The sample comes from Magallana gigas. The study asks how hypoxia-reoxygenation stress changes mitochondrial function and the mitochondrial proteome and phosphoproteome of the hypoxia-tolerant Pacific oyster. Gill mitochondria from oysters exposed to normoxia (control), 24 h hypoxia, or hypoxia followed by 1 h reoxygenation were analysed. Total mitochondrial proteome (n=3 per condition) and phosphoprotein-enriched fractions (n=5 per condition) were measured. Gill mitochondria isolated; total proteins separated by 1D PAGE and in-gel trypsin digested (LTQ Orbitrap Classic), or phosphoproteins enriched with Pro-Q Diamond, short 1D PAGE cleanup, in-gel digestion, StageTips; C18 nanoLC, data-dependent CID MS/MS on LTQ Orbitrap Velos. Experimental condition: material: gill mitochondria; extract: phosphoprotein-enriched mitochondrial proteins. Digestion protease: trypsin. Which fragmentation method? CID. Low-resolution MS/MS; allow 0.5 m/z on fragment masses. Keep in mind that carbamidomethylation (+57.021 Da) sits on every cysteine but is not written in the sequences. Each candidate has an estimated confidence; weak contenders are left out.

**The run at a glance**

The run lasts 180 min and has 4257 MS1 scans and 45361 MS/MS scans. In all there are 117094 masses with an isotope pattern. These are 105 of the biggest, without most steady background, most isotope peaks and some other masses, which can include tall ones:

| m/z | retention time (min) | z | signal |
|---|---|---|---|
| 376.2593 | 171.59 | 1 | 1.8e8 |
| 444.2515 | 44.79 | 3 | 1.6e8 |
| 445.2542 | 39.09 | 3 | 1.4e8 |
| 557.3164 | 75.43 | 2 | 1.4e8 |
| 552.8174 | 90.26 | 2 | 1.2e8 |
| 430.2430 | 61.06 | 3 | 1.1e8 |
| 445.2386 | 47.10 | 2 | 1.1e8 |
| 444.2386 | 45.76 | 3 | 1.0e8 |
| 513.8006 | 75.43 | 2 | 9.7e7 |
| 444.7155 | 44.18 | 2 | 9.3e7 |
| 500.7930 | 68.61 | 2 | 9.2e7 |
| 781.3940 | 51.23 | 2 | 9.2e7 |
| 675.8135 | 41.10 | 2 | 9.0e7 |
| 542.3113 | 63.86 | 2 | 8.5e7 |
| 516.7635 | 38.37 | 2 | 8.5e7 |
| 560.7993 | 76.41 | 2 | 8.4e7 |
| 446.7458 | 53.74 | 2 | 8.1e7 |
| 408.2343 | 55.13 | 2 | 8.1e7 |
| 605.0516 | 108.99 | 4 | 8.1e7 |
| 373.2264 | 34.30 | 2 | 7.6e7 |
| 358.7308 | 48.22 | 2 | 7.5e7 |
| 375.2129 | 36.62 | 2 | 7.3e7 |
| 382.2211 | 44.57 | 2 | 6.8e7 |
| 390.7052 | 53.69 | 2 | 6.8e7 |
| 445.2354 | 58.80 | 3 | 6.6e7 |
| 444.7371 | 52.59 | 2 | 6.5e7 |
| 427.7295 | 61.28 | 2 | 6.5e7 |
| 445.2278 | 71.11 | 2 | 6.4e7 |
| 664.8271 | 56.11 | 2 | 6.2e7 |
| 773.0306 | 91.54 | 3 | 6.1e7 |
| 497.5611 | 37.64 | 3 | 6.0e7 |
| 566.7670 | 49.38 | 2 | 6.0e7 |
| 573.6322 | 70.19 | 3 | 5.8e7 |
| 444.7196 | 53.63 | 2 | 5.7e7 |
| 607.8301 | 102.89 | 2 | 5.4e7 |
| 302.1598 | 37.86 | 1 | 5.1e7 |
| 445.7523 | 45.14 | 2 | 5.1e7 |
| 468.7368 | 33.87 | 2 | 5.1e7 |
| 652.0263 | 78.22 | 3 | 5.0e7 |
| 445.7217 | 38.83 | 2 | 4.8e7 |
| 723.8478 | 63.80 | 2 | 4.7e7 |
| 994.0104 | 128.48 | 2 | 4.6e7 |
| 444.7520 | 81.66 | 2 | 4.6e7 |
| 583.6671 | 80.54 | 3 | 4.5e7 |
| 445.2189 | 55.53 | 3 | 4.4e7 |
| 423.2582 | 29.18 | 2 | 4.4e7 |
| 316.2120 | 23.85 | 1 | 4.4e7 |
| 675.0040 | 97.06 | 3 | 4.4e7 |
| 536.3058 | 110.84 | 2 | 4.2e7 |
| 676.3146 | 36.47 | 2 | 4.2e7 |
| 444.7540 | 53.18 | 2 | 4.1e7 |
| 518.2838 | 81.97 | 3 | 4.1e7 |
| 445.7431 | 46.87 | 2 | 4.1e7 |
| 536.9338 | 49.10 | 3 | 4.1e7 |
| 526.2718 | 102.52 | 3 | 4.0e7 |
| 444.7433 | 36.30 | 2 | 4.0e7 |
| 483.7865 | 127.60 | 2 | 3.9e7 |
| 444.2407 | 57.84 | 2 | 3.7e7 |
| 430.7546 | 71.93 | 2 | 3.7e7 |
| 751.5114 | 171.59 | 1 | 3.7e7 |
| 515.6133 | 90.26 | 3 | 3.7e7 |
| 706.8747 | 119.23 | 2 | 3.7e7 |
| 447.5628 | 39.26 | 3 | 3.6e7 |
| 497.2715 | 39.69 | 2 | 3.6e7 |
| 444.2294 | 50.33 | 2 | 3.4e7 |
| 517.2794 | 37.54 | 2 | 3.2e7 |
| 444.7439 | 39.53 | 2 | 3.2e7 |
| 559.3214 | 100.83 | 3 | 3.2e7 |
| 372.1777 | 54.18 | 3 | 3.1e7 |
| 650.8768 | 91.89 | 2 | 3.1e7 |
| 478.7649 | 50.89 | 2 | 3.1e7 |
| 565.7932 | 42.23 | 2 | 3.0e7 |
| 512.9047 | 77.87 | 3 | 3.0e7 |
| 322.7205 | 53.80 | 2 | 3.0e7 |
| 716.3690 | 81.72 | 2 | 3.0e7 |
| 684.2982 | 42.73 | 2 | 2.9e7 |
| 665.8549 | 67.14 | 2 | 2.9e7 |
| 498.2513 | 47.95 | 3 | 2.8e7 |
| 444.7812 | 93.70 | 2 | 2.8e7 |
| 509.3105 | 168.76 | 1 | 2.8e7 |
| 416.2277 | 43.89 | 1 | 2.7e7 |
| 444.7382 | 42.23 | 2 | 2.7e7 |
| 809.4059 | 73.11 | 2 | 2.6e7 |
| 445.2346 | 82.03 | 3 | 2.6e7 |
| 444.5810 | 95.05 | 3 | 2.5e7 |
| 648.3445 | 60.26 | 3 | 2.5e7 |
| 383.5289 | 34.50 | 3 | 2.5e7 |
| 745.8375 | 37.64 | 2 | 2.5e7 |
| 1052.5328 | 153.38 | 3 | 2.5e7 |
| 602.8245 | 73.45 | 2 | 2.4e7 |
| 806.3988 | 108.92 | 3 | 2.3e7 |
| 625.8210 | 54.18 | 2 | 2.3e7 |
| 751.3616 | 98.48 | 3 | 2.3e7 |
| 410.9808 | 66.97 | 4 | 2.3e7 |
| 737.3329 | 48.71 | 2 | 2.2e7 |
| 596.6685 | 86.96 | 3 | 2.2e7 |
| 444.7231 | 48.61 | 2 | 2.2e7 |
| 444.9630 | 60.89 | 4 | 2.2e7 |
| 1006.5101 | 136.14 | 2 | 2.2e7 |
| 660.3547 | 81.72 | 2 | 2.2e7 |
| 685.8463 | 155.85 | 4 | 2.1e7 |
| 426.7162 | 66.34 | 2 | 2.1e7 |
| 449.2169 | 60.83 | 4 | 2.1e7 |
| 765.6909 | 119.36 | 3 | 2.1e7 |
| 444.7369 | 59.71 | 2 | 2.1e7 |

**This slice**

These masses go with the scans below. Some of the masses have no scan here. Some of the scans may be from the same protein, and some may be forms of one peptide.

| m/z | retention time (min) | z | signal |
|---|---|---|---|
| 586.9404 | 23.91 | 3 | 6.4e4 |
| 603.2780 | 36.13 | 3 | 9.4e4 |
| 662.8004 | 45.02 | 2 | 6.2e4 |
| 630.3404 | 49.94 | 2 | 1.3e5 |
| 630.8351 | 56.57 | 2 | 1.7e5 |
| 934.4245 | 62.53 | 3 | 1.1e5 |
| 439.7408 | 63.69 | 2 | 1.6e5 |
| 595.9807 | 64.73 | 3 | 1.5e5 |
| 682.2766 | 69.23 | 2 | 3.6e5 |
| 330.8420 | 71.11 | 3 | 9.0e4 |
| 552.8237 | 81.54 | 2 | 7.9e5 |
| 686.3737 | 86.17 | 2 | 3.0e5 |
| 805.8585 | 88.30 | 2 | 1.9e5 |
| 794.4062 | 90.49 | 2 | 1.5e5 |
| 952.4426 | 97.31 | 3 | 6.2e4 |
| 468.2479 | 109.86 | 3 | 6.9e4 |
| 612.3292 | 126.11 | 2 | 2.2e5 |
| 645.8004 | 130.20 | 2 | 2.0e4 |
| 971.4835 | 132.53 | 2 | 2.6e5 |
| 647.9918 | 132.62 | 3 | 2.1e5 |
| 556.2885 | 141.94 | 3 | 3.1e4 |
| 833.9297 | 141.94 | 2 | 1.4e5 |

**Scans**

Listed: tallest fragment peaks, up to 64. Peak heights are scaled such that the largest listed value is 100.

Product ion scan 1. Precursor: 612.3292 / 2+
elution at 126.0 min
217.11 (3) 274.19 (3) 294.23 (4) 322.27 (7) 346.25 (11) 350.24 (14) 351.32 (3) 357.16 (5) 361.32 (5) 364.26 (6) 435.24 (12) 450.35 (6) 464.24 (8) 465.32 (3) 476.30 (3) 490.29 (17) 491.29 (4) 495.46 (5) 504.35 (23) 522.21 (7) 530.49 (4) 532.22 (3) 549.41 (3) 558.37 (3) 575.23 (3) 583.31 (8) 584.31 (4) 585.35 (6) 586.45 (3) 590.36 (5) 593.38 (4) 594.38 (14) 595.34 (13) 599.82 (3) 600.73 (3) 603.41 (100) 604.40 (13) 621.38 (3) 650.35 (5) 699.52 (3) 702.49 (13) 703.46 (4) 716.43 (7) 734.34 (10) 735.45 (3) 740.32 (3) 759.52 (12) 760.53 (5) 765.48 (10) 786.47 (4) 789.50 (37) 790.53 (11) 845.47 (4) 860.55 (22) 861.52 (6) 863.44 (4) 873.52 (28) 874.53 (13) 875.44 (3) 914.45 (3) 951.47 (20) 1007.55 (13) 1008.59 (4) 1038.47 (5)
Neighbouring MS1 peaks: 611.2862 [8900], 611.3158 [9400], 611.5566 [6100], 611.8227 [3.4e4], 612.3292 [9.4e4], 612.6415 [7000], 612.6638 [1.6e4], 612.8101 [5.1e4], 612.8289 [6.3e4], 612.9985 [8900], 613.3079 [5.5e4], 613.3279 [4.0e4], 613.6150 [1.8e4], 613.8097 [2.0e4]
Peptide: DTFASVIETLK (99%)
Protein: NAD(P)H-hydrate epimerase (A0A8W8HKP1, Magallana gigas)
Fragment annotation:
m/z 361.32: y(3)
m/z 490.29: y(4)
m/z 702.49: y(6)
m/z 789.50: y(7)
m/z 860.55: y(8)
m/z 1007.55: y(9)
m/z 217.11: b(2)
m/z 364.26: b(3)
m/z 435.24: b(4)
m/z 522.21: b(5)
m/z 621.38: b(6)
m/z 734.34: b(7)
m/z 863.44: b(8)
m/z 585.35: y(5)-H2O
m/z 346.25: b(3)-H2O
m/z 716.43: b(7)-H2O
m/z 845.47: b(8)-H2O
m/z 504.35: y(9)²⁺ or b(5)-H2O
m/z 491.29: y(4)+i
m/z 703.46: y(6)+i
m/z 735.45: b(7)+i
m/z 790.53: y(7)+i
m/z 861.52: y(8)+i
m/z 1008.59: y(9)+i

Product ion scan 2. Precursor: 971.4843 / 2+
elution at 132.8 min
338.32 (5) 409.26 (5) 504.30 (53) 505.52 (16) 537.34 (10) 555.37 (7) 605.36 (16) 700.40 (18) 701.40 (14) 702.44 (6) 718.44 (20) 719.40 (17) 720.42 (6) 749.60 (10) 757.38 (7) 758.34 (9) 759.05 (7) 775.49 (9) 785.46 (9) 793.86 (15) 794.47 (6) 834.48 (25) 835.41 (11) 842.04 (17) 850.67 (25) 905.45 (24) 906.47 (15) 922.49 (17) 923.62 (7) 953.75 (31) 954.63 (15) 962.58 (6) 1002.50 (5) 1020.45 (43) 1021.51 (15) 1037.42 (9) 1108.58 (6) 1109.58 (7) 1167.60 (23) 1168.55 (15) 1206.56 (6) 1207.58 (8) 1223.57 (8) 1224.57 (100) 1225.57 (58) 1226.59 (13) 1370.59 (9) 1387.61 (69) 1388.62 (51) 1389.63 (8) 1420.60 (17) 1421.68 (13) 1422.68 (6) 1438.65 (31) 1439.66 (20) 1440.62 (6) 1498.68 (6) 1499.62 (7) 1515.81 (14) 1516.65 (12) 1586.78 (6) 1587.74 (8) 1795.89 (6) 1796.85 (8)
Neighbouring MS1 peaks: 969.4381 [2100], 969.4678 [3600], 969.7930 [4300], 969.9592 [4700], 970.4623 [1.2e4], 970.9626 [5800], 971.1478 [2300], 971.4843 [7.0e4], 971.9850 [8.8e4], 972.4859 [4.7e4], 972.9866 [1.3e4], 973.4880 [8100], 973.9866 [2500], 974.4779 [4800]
Peptide: ELLAQYGFDADNTPFIK (99%)
Protein: Elongation factor Tu, mitochondrial (A0A8W8M711, Magallana gigas)
Fragment annotation:
m/z 504.30: y(4)
m/z 605.36: y(5)
m/z 719.40: y(6)
m/z 834.48: y(7)
m/z 905.45: y(8)
m/z 1020.45: y(9)
m/z 1167.60: y(10)
m/z 1224.57: y(11)
m/z 1387.61: y(12)
m/z 1515.81: y(13)
m/z 1586.78: y(14)
m/z 793.86: y(14)²⁺
m/z 850.67: y(15)²⁺
m/z 555.37: b(5)
m/z 718.44: b(6)
m/z 775.49: b(7)
m/z 922.49: b(8)
m/z 1037.42: b(9)
m/z 1108.58: b(10)
m/z 1223.57: b(11)
m/z 1438.65: b(13)
m/z 1002.50: y(9)-H2O
m/z 1207.58: y(11)-NH3
m/z 1370.59: y(12)-NH3
m/z 1498.68: y(13)-NH3
m/z 749.60: y(13)-H2O²⁺
m/z 338.32: b(3)-H2O
m/z 409.26: b(4)-H2O
m/z 537.34: b(5)-H2O
m/z 700.40: b(6)-H2O
m/z 757.38: b(7)-H2O
m/z 758.34: b(7)-NH3
m/z 1420.60: b(13)-H2O
m/z 962.58: parent-H2O²⁺
m/z 720.42: y(6)+i
m/z 835.41: y(7)+i
m/z 906.47: y(8)+i
m/z 923.62: b(8)+i
m/z 1021.51: y(9)+i
m/z 1168.55: y(10)+i
m/z 1225.57: y(11)+i
m/z 1388.62: y(12)+i
m/z 1421.68: b(13)-H2O+i
m/z 1439.66: b(13)+i
m/z 1516.65: y(13)+i

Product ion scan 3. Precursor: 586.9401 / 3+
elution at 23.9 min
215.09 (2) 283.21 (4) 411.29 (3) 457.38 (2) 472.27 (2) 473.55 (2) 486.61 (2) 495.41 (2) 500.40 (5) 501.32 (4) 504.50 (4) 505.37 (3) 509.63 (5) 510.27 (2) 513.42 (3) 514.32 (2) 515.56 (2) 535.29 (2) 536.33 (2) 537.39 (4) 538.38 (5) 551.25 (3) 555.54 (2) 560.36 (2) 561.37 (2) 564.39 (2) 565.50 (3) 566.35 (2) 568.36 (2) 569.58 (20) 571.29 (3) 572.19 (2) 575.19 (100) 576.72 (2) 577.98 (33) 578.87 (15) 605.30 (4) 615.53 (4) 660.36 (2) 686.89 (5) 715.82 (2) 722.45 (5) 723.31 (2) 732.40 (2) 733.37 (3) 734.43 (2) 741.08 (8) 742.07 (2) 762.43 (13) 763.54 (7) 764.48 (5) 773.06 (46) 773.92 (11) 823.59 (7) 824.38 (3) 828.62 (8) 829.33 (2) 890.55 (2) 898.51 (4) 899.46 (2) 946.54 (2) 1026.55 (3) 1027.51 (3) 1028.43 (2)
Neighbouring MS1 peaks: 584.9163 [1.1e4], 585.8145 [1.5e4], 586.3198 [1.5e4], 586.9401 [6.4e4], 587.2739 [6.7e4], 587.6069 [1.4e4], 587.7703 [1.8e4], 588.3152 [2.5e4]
Peptide: LTTACHDNLQQDTNK (99%)
Protein: Elongation factor Ts, mitochondrial (A0A8W8KPA0, Magallana gigas)
Fragment annotation:
m/z 605.30: y(5)
m/z 733.37: y(6)
m/z 538.38: y(9)²⁺
m/z 686.89: y(11)²⁺
m/z 722.45: y(12)²⁺
m/z 773.06: y(13)²⁺
m/z 823.59: y(14)²⁺
m/z 215.09: b(2)
m/z 457.38: b(8)²⁺
m/z 1026.55: b(9)
m/z 577.98: b(10)²⁺
m/z 569.58: b(10)-NH3²⁺
m/z 741.08: b(13)-H2O²⁺
m/z 734.43: y(6)+i

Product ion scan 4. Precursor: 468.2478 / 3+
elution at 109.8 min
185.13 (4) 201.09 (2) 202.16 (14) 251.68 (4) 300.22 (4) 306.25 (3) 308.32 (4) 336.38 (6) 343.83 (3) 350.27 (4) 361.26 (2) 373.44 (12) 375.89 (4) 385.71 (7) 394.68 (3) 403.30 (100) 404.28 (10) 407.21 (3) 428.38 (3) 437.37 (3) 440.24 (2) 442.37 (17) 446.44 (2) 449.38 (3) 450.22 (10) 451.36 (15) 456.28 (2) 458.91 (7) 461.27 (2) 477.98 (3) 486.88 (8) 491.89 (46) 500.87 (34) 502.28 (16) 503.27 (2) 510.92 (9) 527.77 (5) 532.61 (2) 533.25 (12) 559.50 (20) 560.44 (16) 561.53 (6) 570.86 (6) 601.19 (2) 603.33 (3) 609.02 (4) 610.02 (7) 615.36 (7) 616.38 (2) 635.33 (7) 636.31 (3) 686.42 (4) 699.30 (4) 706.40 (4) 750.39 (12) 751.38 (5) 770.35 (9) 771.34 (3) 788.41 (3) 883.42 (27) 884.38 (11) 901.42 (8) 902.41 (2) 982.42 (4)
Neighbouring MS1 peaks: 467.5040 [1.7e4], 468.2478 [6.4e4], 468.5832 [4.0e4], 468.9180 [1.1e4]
Peptide: EGFHFVALVPMR (99%)
Protein: OTU domain-containing protein (A0A8W8HUV6, Magallana gigas)
Fragment annotation:
m/z 403.30: y(3)
m/z 202.16: y(3)²⁺
m/z 502.28: y(4)
m/z 615.36: y(5)
m/z 686.42: y(6)
m/z 343.83: y(6)²⁺
m/z 609.02: y(10)²⁺
m/z 788.41: b(7)
m/z 394.68: b(7)²⁺
m/z 901.42: b(8)
m/z 451.36: b(8)²⁺
m/z 500.87: b(9)²⁺
m/z 770.35: b(7)-H2O
m/z 883.42: b(8)-H2O
m/z 442.37: b(8)-H2O²⁺
m/z 491.89: b(9)-H2O²⁺
m/z 404.28: y(3)+i
m/z 503.27: y(4)+i
m/z 616.38: y(5)+i
m/z 771.34: b(7)-H2O+i
m/z 884.38: b(8)-H2O+i
m/z 902.41: b(8)+i

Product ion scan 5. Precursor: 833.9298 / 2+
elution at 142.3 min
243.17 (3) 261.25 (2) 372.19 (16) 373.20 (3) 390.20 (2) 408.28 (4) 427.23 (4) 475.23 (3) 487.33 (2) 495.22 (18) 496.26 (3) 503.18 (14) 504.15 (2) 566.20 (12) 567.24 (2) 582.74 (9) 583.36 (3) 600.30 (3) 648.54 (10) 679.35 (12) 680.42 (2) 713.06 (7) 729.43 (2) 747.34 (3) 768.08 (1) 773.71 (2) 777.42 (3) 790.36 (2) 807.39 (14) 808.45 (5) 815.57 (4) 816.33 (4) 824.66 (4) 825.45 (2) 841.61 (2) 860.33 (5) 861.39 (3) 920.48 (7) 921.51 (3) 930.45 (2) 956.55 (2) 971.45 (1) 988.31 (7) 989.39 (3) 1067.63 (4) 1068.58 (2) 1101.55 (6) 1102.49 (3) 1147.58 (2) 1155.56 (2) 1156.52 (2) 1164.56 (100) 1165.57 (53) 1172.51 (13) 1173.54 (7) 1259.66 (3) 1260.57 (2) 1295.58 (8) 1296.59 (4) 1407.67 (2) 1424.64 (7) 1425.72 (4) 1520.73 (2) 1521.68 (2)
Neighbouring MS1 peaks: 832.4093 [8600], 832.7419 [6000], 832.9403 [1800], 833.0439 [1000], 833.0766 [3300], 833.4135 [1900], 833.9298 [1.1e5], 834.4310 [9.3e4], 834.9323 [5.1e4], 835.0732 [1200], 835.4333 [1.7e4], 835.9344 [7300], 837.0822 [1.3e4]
Peptide: LEEMPFLQIASFNK (99%)
Protein: Leucine-rich repeat-containing protein 23 (A0A8W8JYP6, Magallana gigas)
Fragment annotation:
m/z 408.28: y(3)
m/z 495.22: y(4)
m/z 566.20: y(5)
m/z 679.35: y(6)
m/z 807.39: y(7)
m/z 920.48: y(8)
m/z 1067.63: y(9)
m/z 1164.56: y(10)
m/z 582.74: y(10)²⁺
m/z 1295.58: y(11)
m/z 648.54: y(11)²⁺
m/z 1424.64: y(12)
m/z 713.06: y(12)²⁺
m/z 777.42: y(13)²⁺
m/z 372.19: b(3)
m/z 503.18: b(4)
m/z 600.30: b(5)
m/z 747.34: b(6)
m/z 860.33: b(7)
m/z 988.31: b(8)
m/z 1101.55: b(9)
m/z 1172.51: b(10)
m/z 1259.66: b(11)
m/z 1520.73: b(13)
m/z 390.20: y(3)-H2O
m/z 790.36: y(7)-NH3
m/z 1147.58: y(10)-NH3
m/z 1407.67: y(12)-NH3
m/z 729.43: b(6)-H2O
m/z 971.45: b(8)-NH3
m/z 1155.56: b(10)-NH3
m/z 475.23: a(4)
m/z 373.20: b(3)+i
m/z 496.26: y(4)+i
m/z 504.15: b(4)+i
m/z 567.24: y(5)+i
m/z 680.42: y(6)+i
m/z 808.45: y(7)+i
m/z 861.39: b(7)+i
m/z 921.51: y(8)+i
m/z 989.39: b(8)+i
m/z 1068.58: y(9)+i
m/z 1102.49: b(9)+i
m/z 1165.57: y(10)+i
m/z 1173.54: b(10)+i
m/z 1260.57: b(11)+i
m/z 1296.59: y(11)+i
m/z 1425.72: y(12)+i
m/z 1521.68: b(13)+i

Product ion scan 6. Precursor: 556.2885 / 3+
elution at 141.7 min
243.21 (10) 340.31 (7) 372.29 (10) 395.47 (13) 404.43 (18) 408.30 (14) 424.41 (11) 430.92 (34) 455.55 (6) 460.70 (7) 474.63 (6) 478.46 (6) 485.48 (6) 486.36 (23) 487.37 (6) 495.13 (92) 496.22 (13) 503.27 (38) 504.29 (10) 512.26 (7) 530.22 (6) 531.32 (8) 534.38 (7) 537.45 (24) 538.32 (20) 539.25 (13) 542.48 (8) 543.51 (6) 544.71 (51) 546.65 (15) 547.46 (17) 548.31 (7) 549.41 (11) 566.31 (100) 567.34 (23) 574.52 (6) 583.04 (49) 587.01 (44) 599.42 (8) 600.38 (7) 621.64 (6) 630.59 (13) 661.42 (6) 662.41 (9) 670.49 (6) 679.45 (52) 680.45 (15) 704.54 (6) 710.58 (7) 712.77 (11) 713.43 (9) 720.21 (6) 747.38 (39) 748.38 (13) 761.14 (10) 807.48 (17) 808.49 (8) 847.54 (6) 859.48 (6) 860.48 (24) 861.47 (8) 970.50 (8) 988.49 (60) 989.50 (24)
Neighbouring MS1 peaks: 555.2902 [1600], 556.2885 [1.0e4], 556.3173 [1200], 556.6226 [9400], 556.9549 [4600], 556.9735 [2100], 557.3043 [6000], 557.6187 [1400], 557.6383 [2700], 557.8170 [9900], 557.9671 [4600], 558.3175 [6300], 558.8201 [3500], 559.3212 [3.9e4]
The same neutral mass as scan 5, at another charge. The peaks in common include that scan's b(7), b(8), y(3), y(5), y(6), y(7), y(10)²⁺ and y(12)²⁺.
Peptide: LEEMPFLQIASFNK (99%)
Protein: Leucine-rich repeat-containing protein 23 (A0A8W8JYP6, Magallana gigas)
Fragment annotation:
m/z 408.30: y(3)
m/z 566.31: y(5)
m/z 679.45: y(6)
m/z 340.31: y(6)²⁺
m/z 807.48: y(7)
m/z 404.43: y(7)²⁺
m/z 460.70: y(8)²⁺
m/z 534.38: y(9)²⁺
m/z 583.04: y(10)²⁺
m/z 712.77: y(12)²⁺
m/z 243.21: b(2)
m/z 372.29: b(3)
m/z 503.27: b(4)
m/z 747.38: b(6)
m/z 860.48: b(7)
m/z 430.92: b(7)²⁺
m/z 988.49: b(8)
m/z 587.01: b(10)²⁺
m/z 630.59: b(11)²⁺
m/z 761.14: b(13)²⁺
m/z 661.42: y(6)-H2O
m/z 662.41: y(6)-NH3
m/z 970.50: b(8)-H2O
m/z 542.48: b(9)-H2O²⁺
m/z 495.13: b(8)²⁺ or y(4)
m/z 504.29: b(4)+i
m/z 567.34: y(5)+i
m/z 680.45: y(6)+i
m/z 748.38: b(6)+i
m/z 808.49: y(7)+i
m/z 861.47: b(7)+i
m/z 989.50: b(8)+i

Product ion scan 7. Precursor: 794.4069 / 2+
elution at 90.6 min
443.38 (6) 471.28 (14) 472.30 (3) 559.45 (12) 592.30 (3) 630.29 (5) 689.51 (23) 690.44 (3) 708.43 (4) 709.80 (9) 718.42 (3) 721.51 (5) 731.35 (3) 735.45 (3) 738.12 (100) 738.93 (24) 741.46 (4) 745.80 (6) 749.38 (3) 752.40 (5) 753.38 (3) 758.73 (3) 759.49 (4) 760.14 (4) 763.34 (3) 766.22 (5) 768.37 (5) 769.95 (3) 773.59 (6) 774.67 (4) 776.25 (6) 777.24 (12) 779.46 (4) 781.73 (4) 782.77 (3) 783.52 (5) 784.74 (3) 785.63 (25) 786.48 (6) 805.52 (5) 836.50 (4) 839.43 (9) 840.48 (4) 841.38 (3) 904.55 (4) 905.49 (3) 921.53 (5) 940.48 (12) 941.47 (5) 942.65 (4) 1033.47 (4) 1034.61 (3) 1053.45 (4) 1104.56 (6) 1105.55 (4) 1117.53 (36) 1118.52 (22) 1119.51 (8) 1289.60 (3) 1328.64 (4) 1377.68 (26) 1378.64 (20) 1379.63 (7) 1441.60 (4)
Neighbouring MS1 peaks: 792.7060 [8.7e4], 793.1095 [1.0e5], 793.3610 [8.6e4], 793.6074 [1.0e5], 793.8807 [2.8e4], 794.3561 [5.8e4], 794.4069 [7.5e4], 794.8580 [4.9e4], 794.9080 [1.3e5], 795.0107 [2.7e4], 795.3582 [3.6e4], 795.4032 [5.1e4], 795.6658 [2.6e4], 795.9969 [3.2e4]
Peptide: LPPYPGTDCVVELK (90%)
Protein: NAD(P)H-hydrate epimerase (A0A8W8HKP1, Magallana gigas)
Fragment annotation:
m/z 1117.53: y(10)
m/z 559.45: y(10)²⁺
m/z 1377.68: y(12)
m/z 689.51: y(12)²⁺
m/z 738.12: y(13)²⁺
m/z 471.28: b(4)
m/z 1328.64: b(12)
m/z 1441.60: b(13)
m/z 708.43: b(7)-H2O
m/z 443.38: a(4)
m/z 785.63: parent-H2O²⁺
m/z 472.30: b(4)+i
m/z 1118.52: y(10)+i
m/z 1378.64: y(12)+i

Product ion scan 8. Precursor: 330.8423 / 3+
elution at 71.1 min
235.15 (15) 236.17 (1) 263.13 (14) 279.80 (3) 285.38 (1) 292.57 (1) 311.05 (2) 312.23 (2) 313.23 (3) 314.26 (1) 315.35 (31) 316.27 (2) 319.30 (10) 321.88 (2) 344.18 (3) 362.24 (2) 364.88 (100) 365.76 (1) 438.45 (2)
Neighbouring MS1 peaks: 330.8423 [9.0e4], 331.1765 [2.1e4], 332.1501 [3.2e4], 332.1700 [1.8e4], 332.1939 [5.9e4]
Peptide: DFVAHVFR (99%)
Protein: Cupin-like domain-containing protein (CGI_10020336, K1R3C7, Magallana gigas)
Fragment annotation:
m/z 279.80: y(4)²⁺
m/z 315.35: y(5)²⁺
m/z 364.88: y(6)²⁺
m/z 263.13: b(2)
m/z 344.18: b(3)-H2O
m/z 235.15: a(2)

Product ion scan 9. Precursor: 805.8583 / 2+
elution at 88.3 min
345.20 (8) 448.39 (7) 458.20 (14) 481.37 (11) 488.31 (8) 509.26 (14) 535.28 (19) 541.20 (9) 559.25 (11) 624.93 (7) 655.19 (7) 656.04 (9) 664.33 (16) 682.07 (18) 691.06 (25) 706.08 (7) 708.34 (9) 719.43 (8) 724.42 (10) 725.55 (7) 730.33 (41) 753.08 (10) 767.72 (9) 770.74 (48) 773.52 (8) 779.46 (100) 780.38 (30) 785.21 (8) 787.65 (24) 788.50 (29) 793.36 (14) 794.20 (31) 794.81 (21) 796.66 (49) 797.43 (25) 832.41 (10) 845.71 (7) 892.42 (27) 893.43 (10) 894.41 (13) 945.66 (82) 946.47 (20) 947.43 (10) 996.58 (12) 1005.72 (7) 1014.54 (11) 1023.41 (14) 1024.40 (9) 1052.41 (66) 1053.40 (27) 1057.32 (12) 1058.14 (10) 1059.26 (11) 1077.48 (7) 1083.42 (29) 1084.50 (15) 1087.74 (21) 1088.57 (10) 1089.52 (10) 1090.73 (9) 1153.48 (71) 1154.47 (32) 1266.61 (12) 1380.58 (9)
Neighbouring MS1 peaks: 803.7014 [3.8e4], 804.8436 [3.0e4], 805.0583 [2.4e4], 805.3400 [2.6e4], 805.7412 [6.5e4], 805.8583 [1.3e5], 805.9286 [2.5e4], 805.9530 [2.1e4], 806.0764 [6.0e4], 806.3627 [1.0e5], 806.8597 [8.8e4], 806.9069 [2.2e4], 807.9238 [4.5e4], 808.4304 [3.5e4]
Peptide: TENLTCIDESWSR (99%)
Protein: NOL1/NOP2/Sun domain family member 4 (A0A8W8JCZ5, Magallana gigas)
Fragment annotation:
m/z 448.39: y(3)
m/z 535.28: y(4)
m/z 664.33: y(5)
m/z 779.46: y(6)
m/z 892.42: y(7)
m/z 1052.41: y(8)
m/z 1153.48: y(9)
m/z 1266.61: y(10)
m/z 1380.58: y(11)
m/z 691.06: y(11)²⁺
m/z 345.20: b(3)
m/z 458.20: b(4)
m/z 559.25: b(5)
m/z 719.43: b(6)
m/z 832.41: b(7)
m/z 624.93: y(10)-H2O²⁺
m/z 541.20: b(5)-H2O
m/z 796.66: parent-H2O²⁺
m/z 780.38: y(6)+i
m/z 893.43: y(7)+i
m/z 1053.40: y(8)+i
m/z 1154.47: y(9)+i

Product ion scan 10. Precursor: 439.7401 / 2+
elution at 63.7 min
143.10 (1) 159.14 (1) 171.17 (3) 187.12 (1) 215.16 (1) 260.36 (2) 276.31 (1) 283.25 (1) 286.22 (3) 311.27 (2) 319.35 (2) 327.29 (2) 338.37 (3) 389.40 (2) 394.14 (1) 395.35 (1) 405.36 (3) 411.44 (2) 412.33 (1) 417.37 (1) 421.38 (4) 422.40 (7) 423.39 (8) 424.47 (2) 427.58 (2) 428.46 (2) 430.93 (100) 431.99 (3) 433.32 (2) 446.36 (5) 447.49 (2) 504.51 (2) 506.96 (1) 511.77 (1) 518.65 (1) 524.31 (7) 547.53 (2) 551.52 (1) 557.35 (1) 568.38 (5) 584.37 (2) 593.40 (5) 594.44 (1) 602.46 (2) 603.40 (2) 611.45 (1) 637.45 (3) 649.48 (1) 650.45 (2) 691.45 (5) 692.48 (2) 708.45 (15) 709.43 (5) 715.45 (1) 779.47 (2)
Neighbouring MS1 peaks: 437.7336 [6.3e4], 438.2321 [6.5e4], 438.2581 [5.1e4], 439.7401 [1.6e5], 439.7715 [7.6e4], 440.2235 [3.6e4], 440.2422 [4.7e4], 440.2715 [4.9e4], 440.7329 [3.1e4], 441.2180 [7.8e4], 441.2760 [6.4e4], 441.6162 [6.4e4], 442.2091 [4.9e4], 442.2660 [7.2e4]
Peptide: VADFGLTR (80%) or IGDFGLTR (10%)
More than one sequence is compatible with the scan.
Protein: receptor protein-tyrosine kinase (A0A8W8LMB3, Magallana gigas), if the peptide is right
Fragment annotation (best match):
m/z 446.36: y(4)
m/z 593.40: y(5)
m/z 708.45: y(6)
m/z 779.47: y(7)
m/z 171.17: b(2)
m/z 286.22: b(3)
m/z 603.40: b(6)
m/z 691.45: y(6)-NH3
m/z 405.36: a(4)
m/z 430.93: parent-H2O²⁺
m/z 594.44: y(5)+i
m/z 692.48: y(6)-NH3+i
m/z 709.43: y(6)+i

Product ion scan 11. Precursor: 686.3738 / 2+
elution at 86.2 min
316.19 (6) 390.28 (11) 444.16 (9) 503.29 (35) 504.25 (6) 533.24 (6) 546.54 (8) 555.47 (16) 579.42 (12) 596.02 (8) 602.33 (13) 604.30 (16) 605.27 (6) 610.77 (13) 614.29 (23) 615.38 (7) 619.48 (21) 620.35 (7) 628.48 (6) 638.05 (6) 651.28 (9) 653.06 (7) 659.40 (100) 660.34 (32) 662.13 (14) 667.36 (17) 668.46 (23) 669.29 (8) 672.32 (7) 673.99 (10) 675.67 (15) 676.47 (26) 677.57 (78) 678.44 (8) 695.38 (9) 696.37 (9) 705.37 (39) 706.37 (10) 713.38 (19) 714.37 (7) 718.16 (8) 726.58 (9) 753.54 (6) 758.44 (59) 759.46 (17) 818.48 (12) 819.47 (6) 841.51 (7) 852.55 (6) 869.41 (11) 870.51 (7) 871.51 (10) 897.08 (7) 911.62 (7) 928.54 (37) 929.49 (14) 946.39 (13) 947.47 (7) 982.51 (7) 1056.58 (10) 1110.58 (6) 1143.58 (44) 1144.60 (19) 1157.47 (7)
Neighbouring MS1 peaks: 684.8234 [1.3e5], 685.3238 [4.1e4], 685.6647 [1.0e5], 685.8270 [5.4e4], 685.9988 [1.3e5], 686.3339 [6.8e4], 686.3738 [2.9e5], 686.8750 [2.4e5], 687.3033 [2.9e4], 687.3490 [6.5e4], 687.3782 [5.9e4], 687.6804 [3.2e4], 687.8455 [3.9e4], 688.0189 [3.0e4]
Peptide: PMSQGLVGVLQSR (99%)
Protein: Elongation factor Ts, mitochondrial (A0A8W8KPA0, Magallana gigas)
Fragment annotation:
m/z 390.28: y(3)
m/z 503.29: y(4)
m/z 602.33: y(5)
m/z 659.40: y(6)
m/z 758.44: y(7)
m/z 871.51: y(8)
m/z 928.54: y(9)
m/z 1056.58: y(10)
m/z 1143.58: y(11)
m/z 638.05: y(12)²⁺
m/z 316.19: b(3)
m/z 444.16: b(4)
m/z 614.29: b(6)
m/z 713.38: b(7)
m/z 869.41: b(9)
m/z 982.51: b(10)
m/z 1110.58: b(11)
m/z 695.38: b(7)-H2O
m/z 696.37: b(7)-NH3
m/z 852.55: b(9)-NH3
m/z 841.51: a(9)
m/z 677.57: parent-H2O²⁺
m/z 504.25: y(4)+i
m/z 615.38: b(6)+i
m/z 660.34: y(6)+i
m/z 714.37: b(7)+i
m/z 759.46: y(7)+i
m/z 870.51: b(9)+i
m/z 929.49: y(9)+i
m/z 1144.60: y(11)+i

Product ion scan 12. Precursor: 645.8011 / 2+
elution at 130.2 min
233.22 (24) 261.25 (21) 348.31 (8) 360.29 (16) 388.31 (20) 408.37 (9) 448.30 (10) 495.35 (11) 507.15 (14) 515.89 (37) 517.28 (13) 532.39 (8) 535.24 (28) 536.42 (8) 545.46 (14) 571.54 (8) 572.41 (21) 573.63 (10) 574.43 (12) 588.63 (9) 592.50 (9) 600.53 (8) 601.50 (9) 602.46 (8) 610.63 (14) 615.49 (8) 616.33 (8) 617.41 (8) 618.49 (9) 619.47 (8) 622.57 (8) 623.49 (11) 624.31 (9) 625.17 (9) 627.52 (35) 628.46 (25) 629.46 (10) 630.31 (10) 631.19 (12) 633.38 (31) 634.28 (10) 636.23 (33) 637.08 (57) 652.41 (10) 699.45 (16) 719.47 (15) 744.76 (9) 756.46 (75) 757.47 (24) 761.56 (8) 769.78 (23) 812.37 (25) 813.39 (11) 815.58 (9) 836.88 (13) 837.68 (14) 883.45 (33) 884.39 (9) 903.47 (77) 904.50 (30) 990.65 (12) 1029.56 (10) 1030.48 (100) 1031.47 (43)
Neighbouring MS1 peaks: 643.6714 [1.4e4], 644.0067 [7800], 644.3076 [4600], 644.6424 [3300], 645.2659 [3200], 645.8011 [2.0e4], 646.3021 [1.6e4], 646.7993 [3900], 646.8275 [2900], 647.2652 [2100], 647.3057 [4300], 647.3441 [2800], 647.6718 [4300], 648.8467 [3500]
Peptide: SGGWFGGFFGGSK (95%)
Protein: Vacuolar protein sorting-associated protein 13A (A0A8W8NVU0, Magallana gigas)
Fragment annotation:
m/z 348.31: y(4)
m/z 495.35: y(5)
m/z 699.45: y(7)
m/z 756.46: y(8)
m/z 903.47: y(9)
m/z 545.46: y(10)²⁺
m/z 388.31: b(4)
m/z 535.24: b(5)
m/z 517.28: b(5)-H2O
m/z 360.29: a(4)
m/z 1029.56: a(11)
m/z 637.08: parent-H2O²⁺
m/z 536.42: b(5)+i
m/z 757.47: y(8)+i
m/z 904.50: y(9)+i

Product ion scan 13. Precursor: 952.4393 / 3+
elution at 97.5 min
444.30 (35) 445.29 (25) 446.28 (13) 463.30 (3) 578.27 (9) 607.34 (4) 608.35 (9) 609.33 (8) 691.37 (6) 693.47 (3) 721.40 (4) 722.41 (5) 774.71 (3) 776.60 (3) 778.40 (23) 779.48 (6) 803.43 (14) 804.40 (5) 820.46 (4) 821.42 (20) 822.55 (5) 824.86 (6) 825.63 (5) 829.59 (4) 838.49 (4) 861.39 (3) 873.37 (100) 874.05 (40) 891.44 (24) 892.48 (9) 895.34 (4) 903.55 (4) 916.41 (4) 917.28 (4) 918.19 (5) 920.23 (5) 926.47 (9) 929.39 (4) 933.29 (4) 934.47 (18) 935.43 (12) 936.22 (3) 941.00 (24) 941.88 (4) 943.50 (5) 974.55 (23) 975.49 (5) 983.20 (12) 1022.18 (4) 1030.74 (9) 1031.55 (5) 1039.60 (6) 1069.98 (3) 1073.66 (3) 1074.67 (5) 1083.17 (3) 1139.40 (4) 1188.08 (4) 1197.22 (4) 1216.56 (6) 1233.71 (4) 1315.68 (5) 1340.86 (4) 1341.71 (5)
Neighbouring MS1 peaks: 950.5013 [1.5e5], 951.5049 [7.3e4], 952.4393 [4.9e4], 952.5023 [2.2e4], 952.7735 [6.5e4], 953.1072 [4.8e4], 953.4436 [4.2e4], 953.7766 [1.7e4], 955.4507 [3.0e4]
Peptide: QASFRPTSVCVDCDNNILSLDSNSR (90%)
Protein: Tripartite motif-containing protein 2 (A0A8W8I272, Magallana gigas)
Fragment annotation:
m/z 463.30: y(4)
m/z 578.27: y(5)
m/z 691.37: y(6)
m/z 778.40: y(7)
m/z 891.44: y(8)
m/z 861.39: y(15)²⁺
m/z 974.55: b(9)
m/z 1233.71: b(11)
m/z 926.47: b(16)²⁺
m/z 983.20: b(17)²⁺
m/z 1039.60: b(18)²⁺
m/z 1083.17: b(19)²⁺
m/z 1197.22: b(21)²⁺
m/z 873.37: y(8)-H2O
m/z 1216.56: b(11)-NH3
m/z 1030.74: b(18)-H2O²⁺
m/z 779.48: y(7)+i
m/z 892.48: y(8)+i
m/z 975.49: b(9)+i

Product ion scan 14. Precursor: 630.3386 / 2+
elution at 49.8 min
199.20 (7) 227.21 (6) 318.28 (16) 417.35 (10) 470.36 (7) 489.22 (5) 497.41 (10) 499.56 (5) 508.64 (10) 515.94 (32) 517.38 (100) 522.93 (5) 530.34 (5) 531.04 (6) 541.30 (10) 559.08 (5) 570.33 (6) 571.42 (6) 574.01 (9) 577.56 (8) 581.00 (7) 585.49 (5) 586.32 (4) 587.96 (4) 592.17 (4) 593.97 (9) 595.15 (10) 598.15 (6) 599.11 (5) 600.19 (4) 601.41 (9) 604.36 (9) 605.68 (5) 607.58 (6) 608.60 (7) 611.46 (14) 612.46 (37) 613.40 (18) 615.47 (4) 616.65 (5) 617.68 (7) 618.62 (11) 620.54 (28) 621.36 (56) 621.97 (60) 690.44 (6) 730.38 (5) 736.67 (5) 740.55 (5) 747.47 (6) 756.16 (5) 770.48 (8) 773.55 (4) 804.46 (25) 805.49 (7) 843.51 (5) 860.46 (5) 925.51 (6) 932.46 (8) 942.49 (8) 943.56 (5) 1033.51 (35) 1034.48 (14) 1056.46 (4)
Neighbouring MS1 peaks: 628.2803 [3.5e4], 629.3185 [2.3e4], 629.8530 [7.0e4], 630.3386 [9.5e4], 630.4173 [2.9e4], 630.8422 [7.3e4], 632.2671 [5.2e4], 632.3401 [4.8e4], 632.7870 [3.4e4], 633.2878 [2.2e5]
Peptide: LITQNCLVNGK (90%)
Protein: Mitochondrial transcription rescue factor 1 C-terminal domain-containing protein (A0A8W8J9E5, Magallana gigas)
Fragment annotation:
m/z 318.28: y(3)
m/z 417.35: y(4)
m/z 530.34: y(5)
m/z 690.44: y(6)
m/z 804.46: y(7)
m/z 932.46: y(8)
m/z 1033.51: y(9)
m/z 517.38: y(9)²⁺
m/z 574.01: y(10)²⁺
m/z 227.21: b(2)
m/z 570.33: b(5)
m/z 730.38: b(6)
m/z 843.51: b(7)
m/z 942.49: b(8)
m/z 1056.46: b(9)
m/z 925.51: b(8)-NH3
m/z 199.20: a(2)
m/z 621.36: parent-H2O²⁺
m/z 805.49: y(7)+i
m/z 943.56: b(8)+i
m/z 1034.48: y(9)+i

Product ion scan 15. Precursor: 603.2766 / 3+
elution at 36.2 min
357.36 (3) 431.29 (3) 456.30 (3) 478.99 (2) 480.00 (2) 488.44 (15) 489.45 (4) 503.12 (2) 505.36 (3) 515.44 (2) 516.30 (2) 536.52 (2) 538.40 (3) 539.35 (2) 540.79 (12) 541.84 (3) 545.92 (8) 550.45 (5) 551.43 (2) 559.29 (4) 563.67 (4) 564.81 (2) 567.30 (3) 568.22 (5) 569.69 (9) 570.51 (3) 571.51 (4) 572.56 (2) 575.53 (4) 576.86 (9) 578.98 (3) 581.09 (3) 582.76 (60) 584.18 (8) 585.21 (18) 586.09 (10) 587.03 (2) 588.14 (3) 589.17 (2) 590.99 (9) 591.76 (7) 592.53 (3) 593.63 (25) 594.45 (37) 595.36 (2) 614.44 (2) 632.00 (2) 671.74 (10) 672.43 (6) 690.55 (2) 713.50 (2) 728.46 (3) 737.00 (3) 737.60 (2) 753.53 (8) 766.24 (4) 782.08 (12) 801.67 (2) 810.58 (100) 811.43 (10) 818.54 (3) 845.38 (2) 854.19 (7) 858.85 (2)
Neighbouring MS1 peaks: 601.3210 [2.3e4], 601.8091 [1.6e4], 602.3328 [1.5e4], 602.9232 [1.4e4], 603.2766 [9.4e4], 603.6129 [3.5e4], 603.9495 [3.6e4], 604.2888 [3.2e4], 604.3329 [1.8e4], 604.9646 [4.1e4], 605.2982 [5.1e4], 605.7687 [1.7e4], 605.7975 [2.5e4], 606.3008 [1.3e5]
Peptide: TSGGYDQTATLSEHGQR (98%)
Protein: Actin-related protein 2/3 complex subunit (A0A8W8JBS8, Magallana gigas)
Fragment annotation:
m/z 671.74: y(12)²⁺
m/z 782.08: y(14)²⁺
m/z 810.58: y(15)²⁺
m/z 540.79: y(15)³⁺
m/z 569.69: y(16)³⁺
m/z 582.76: b(12)-H2O²⁺

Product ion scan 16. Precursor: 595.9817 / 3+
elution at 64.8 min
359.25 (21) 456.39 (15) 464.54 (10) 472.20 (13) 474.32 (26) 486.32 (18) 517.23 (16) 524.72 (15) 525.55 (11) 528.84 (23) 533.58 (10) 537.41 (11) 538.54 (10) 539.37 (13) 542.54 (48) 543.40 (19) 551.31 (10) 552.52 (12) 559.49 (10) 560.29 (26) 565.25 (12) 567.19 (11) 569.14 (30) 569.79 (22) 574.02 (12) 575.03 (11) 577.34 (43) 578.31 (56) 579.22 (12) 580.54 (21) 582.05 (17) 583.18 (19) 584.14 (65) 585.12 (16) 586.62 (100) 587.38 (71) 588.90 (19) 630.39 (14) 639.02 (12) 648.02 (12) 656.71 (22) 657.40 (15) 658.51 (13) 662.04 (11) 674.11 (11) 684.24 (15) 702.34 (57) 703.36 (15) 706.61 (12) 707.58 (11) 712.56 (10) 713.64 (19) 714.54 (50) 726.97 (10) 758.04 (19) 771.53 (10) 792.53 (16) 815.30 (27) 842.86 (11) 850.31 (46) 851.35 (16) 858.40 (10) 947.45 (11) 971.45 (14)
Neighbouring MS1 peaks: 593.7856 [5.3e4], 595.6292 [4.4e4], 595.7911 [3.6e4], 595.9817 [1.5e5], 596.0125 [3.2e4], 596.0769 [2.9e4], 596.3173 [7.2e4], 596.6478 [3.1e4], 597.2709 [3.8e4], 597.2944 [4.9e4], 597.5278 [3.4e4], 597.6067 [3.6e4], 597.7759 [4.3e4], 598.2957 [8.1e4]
Peptide: ASTKPQSTGLLDLDSPR (99%)
Protein: ENTH domain-containing protein (A0A8W8LTC0, Magallana gigas)
Fragment annotation:
m/z 359.25: y(3)
m/z 474.32: y(4)
m/z 702.34: y(6)
m/z 486.32: b(10)²⁺
m/z 714.54: b(14)²⁺
m/z 758.04: b(15)²⁺
m/z 858.40: b(9) or y(16)²⁺
m/z 703.36: y(6)+i

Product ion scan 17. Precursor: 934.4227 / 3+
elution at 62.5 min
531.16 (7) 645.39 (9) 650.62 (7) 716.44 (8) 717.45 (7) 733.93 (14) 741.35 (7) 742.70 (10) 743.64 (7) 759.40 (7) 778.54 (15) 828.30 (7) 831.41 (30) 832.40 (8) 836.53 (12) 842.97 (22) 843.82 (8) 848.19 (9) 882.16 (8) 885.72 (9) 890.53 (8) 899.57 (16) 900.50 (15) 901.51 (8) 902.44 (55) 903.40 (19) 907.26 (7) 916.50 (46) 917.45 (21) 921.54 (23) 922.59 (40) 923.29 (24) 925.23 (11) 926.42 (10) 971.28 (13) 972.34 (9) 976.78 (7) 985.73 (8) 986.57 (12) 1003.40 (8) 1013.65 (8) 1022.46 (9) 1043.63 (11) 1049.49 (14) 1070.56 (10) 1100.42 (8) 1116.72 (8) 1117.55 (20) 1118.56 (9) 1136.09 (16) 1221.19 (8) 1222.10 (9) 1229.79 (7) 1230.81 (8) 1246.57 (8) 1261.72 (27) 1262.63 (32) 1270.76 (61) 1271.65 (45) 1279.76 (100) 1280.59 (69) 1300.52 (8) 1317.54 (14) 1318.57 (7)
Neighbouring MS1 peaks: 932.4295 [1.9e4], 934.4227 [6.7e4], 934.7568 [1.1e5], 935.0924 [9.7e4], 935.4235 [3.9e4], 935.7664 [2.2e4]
Peptide: EIASDKDPDPDDSVAENTADANSTVPK (99%)
Protein: OTU domain-containing protein (A0A8W8HUV6, Magallana gigas)
Fragment annotation:
m/z 531.16: y(5)
m/z 645.39: y(6)
m/z 716.44: y(7)
m/z 831.41: y(8)
m/z 902.44: y(9)
m/z 1003.40: y(10)
m/z 1117.55: y(11)
m/z 1246.57: y(12)
m/z 1317.54: y(13)
m/z 1022.46: y(20)²⁺
m/z 759.40: b(7)
m/z 971.28: b(9)
m/z 742.70: b(14)²⁺
m/z 778.54: b(15)²⁺
m/z 842.97: b(16)²⁺
m/z 1043.63: b(20)²⁺
m/z 1136.09: b(22)²⁺
m/z 1279.76: b(25)²⁺
m/z 1100.42: y(11)-NH3
m/z 741.35: b(7)-H2O
m/z 733.93: b(14)-H2O²⁺
m/z 1221.19: b(24)-H2O²⁺
m/z 1270.76: b(25)-H2O²⁺
m/z 832.40: y(8)+i
m/z 903.40: y(9)+i
m/z 972.34: b(9)+i
m/z 1118.56: y(11)+i
m/z 1318.57: y(13)+i

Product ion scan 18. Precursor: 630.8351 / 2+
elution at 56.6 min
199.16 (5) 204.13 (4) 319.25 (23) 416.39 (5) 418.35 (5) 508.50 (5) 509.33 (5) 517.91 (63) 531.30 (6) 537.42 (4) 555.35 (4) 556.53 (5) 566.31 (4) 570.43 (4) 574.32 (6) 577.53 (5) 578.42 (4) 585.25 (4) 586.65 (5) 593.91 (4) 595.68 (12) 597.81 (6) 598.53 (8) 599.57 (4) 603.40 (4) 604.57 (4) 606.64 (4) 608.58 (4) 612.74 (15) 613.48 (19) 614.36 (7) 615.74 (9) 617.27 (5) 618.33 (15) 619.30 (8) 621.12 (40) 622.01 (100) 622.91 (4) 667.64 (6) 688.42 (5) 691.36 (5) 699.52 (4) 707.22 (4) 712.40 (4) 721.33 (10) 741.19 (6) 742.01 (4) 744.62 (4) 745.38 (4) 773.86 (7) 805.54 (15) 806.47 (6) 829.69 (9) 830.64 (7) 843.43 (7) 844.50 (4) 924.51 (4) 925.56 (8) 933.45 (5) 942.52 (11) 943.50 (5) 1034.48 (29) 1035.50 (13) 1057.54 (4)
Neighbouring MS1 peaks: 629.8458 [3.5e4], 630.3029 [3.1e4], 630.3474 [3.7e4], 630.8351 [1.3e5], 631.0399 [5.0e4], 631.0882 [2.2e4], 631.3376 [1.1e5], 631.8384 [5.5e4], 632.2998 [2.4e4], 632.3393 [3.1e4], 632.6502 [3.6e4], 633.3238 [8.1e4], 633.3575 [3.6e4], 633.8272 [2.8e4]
Relative to scan 14, the neutral mass is about 0.99 Da heavier. The peaks in common include scan 14's b(5), b(7), b(8) and y(10)²⁺.
Peptide: LITQNCLVN(+0.98)GK (99%)
Protein: Mitochondrial transcription rescue factor 1 C-terminal domain-containing protein (A0A8W8J9E5, Magallana gigas)
Fragment annotation:
m/z 204.13: y(2)
m/z 319.25: y(3)
m/z 418.35: y(4)
m/z 531.30: y(5)
m/z 691.36: y(6)
m/z 805.54: y(7)
m/z 933.45: y(8)
m/z 1034.48: y(9)
m/z 517.91: y(9)²⁺
m/z 574.32: y(10)²⁺
m/z 570.43: b(5)
m/z 843.43: b(7)
m/z 942.52: b(8)
m/z 1057.54: b(9)
m/z 712.40: b(6)-H2O
m/z 924.51: b(8)-H2O
m/z 925.56: b(8)-NH3
m/z 199.16: a(2)
m/z 622.01: parent-H2O²⁺
m/z 806.47: y(7)+i
m/z 844.50: b(7)+i
m/z 943.50: b(8)+i
m/z 1035.50: y(9)+i

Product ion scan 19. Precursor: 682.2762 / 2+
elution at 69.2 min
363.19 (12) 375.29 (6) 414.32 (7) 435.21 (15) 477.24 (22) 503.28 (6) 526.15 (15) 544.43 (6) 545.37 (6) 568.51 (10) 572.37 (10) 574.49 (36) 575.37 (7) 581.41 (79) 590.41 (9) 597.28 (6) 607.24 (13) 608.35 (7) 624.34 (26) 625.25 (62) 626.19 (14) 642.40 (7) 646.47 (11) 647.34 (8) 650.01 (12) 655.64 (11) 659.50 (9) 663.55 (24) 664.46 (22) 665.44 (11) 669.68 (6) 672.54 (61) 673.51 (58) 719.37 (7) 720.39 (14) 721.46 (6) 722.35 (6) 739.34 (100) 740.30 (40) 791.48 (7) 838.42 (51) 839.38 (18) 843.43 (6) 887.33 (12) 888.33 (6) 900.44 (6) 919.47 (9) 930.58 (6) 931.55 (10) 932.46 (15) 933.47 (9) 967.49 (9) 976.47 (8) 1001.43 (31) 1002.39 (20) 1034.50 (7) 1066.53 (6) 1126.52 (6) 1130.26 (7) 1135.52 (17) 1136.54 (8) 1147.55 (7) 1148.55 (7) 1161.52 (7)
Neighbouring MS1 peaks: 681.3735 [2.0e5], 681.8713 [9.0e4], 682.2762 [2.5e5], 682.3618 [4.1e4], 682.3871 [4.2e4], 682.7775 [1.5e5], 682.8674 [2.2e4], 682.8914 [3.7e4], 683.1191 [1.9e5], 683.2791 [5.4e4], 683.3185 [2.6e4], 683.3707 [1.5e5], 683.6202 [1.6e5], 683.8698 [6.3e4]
Peptide: SDCYVDFDQSK (99%)
Protein: J domain-containing protein (A0A8W8JHN9, Magallana gigas)
Fragment annotation:
m/z 477.24: y(4)
m/z 624.34: y(5)
m/z 739.34: y(6)
m/z 838.42: y(7)
m/z 1001.43: y(8)
m/z 1161.52: y(9)
m/z 581.41: y(9)²⁺
m/z 363.19: b(3)
m/z 526.15: b(4)
m/z 625.25: b(5)
m/z 887.33: b(7)
m/z 1002.39: b(8)
m/z 572.37: y(9)-H2O²⁺
m/z 597.28: a(5)
m/z 607.24: b(5)-H2O or y(5)-NH3
m/z 626.19: b(5)+i
m/z 839.38: y(7)+i
m/z 888.33: b(7)+i

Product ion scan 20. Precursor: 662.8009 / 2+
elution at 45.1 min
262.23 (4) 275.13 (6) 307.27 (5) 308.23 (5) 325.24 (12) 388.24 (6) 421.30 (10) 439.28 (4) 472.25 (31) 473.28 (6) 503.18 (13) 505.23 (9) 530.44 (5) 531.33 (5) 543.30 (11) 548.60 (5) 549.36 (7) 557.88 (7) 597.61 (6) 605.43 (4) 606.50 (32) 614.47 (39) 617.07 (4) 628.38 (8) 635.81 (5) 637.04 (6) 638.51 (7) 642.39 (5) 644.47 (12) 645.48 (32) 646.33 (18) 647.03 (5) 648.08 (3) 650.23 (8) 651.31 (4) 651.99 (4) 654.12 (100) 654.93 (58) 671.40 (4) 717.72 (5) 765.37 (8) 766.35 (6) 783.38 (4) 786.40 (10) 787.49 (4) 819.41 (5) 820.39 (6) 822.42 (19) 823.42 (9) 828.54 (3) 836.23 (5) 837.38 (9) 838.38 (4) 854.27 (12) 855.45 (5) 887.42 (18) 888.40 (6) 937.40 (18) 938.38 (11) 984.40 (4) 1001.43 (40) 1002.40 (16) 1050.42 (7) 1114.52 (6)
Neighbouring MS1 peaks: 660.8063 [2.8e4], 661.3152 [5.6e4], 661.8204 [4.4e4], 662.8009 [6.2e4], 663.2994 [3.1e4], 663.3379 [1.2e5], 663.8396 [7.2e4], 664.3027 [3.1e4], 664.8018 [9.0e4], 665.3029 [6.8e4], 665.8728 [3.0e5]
Peptide: CNIDGPYGTATR (90%)
Protein: NADPH oxidase 5 (A0A8W8NU14, Magallana gigas)
Fragment annotation:
m/z 505.23: y(5)
m/z 765.37: y(7)
m/z 822.42: y(8)
m/z 937.40: y(9)
m/z 1050.42: y(10)
m/z 275.13: b(2)
m/z 388.24: b(3)
m/z 503.18: b(4)
m/z 820.39: b(7)
m/z 650.23: y(6)-H2O
m/z 543.30: b(5)-NH3
m/z 654.12: parent-H2O²⁺
m/z 823.42: y(8)+i
m/z 938.38: y(9)+i

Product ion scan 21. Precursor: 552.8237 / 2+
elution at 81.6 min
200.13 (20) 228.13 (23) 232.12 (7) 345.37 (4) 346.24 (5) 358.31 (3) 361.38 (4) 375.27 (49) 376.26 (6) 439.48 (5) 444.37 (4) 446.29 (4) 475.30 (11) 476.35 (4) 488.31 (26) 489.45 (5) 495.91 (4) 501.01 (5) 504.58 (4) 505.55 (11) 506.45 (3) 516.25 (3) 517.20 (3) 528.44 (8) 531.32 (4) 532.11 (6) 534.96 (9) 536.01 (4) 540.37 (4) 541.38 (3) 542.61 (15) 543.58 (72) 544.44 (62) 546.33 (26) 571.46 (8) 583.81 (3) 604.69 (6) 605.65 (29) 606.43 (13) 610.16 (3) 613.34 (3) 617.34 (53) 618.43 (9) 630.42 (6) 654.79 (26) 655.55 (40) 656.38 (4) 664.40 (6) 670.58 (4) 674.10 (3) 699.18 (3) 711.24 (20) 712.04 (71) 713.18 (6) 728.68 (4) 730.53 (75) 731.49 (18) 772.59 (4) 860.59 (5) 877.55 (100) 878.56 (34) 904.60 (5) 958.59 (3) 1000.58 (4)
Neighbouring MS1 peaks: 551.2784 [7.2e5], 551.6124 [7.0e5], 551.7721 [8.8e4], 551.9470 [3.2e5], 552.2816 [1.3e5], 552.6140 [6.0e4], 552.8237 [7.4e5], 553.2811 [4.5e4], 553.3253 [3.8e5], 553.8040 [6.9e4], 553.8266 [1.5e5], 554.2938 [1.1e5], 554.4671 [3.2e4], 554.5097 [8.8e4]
Peptide: NLFLAANTIK (99%)
Protein: Leucine-rich repeat-containing protein 23 (A0A8W8JYP6, Magallana gigas)
Fragment annotation:
m/z 361.38: y(3)
m/z 475.30: y(4)
m/z 546.33: y(5)
m/z 617.34: y(6)
m/z 730.53: y(7)
m/z 877.55: y(8)
m/z 495.91: y(9)²⁺
m/z 228.13: b(2)
m/z 375.27: b(3)
m/z 488.31: b(4)
m/z 630.42: b(6)
m/z 958.59: b(9)
m/z 860.59: y(8)-NH3
m/z 358.31: b(3)-NH3
m/z 613.34: b(6)-NH3
m/z 200.13: a(2)
m/z 531.32: a(5)
m/z 543.58: parent-H2O²⁺
m/z 376.26: b(3)+i
m/z 476.35: y(4)+i
m/z 489.45: b(4)+i
m/z 618.43: y(6)+i
m/z 731.49: y(7)+i
m/z 878.56: y(8)+i

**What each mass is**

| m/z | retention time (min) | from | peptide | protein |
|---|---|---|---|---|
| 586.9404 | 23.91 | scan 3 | LTTACHDNLQQDTNK | Elongation factor Ts, mitochondrial (A0A8W8KPA0) |
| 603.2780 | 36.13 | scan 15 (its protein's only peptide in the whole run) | TSGGYDQTATLSEHGQR | Actin-related protein 2/3 complex subunit (A0A8W8JBS8) (rests on one peptide) |
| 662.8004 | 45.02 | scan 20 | CNIDGPYGTATR | NADPH oxidase 5 (A0A8W8NU14) |
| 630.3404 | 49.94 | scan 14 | LITQNCLVNGK | Mitochondrial transcription rescue factor 1 C-terminal domain-containing protein (A0A8W8J9E5) |
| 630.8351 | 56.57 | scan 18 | LITQNCLVN(+0.98)GK | Mitochondrial transcription rescue factor 1 C-terminal domain-containing protein (A0A8W8J9E5) |
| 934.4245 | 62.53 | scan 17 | EIASDKDPDPDDSVAENTADANSTVPK | OTU domain-containing protein (A0A8W8HUV6) |
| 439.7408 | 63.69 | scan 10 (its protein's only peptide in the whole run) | VADFGLTR (uncertain) | receptor protein-tyrosine kinase (A0A8W8LMB3), if the peptide is right (rests on one peptide) |
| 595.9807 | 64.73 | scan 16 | ASTKPQSTGLLDLDSPR | ENTH domain-containing protein (A0A8W8LTC0) |
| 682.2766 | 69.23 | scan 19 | SDCYVDFDQSK | J domain-containing protein (A0A8W8JHN9) |
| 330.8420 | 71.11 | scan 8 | DFVAHVFR | Cupin-like domain-containing protein (K1R3C7) |
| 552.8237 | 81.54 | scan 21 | NLFLAANTIK | Leucine-rich repeat-containing protein 23 (A0A8W8JYP6) |
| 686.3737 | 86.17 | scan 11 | PMSQGLVGVLQSR | Elongation factor Ts, mitochondrial (A0A8W8KPA0) |
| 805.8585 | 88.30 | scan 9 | TENLTCIDESWSR | NOL1/NOP2/Sun domain family member 4 (A0A8W8JCZ5) |
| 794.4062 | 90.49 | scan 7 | LPPYPGTDCVVELK | NAD(P)H-hydrate epimerase (A0A8W8HKP1) |
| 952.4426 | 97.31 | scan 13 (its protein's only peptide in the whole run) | QASFRPTSVCVDCDNNILSLDSNSR | Tripartite motif-containing protein 2 (A0A8W8I272) (rests on one peptide) |
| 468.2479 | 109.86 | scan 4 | EGFHFVALVPMR | OTU domain-containing protein (A0A8W8HUV6) |
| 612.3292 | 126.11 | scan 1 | DTFASVIETLK | NAD(P)H-hydrate epimerase (A0A8W8HKP1) |
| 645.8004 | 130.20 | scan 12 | SGGWFGGFFGGSK | Vacuolar protein sorting-associated protein 13A (A0A8W8NVU0) |
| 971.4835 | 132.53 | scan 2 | ELLAQYGFDADNTPFIK | Elongation factor Tu, mitochondrial (A0A8W8M711) |
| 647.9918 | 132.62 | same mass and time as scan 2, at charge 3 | ELLAQYGFDADNTPFIK | Elongation factor Tu, mitochondrial (A0A8W8M711) |
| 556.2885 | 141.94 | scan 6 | LEEMPFLQIASFNK | Leucine-rich repeat-containing protein 23 (A0A8W8JYP6) |
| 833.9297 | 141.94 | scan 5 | LEEMPFLQIASFNK | Leucine-rich repeat-containing protein 23 (A0A8W8JYP6) |

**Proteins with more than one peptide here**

- Scans 1 and 7: 2 peptides of NAD(P)H-hydrate epimerase (A0A8W8HKP1, Magallana gigas). These scans cover residues 176-186 and 253-266 of its 281 residues.
- Scans 3 and 11: 2 peptides of Elongation factor Ts, mitochondrial (A0A8W8KPA0, Magallana gigas). These scans cover residues 174-186 and 214-228 of its 527 residues.
- Scans 4 and 17: 2 peptides of OTU domain-containing protein (A0A8W8HUV6, Magallana gigas). These scans cover residues 414-440 and 593-604 of its 608 residues.
- Scans 5, 6 and 21: 2 peptides of Leucine-rich repeat-containing protein 23 (A0A8W8JYP6, Magallana gigas). These scans cover residues 135-148 and 209-218 of its 343 residues.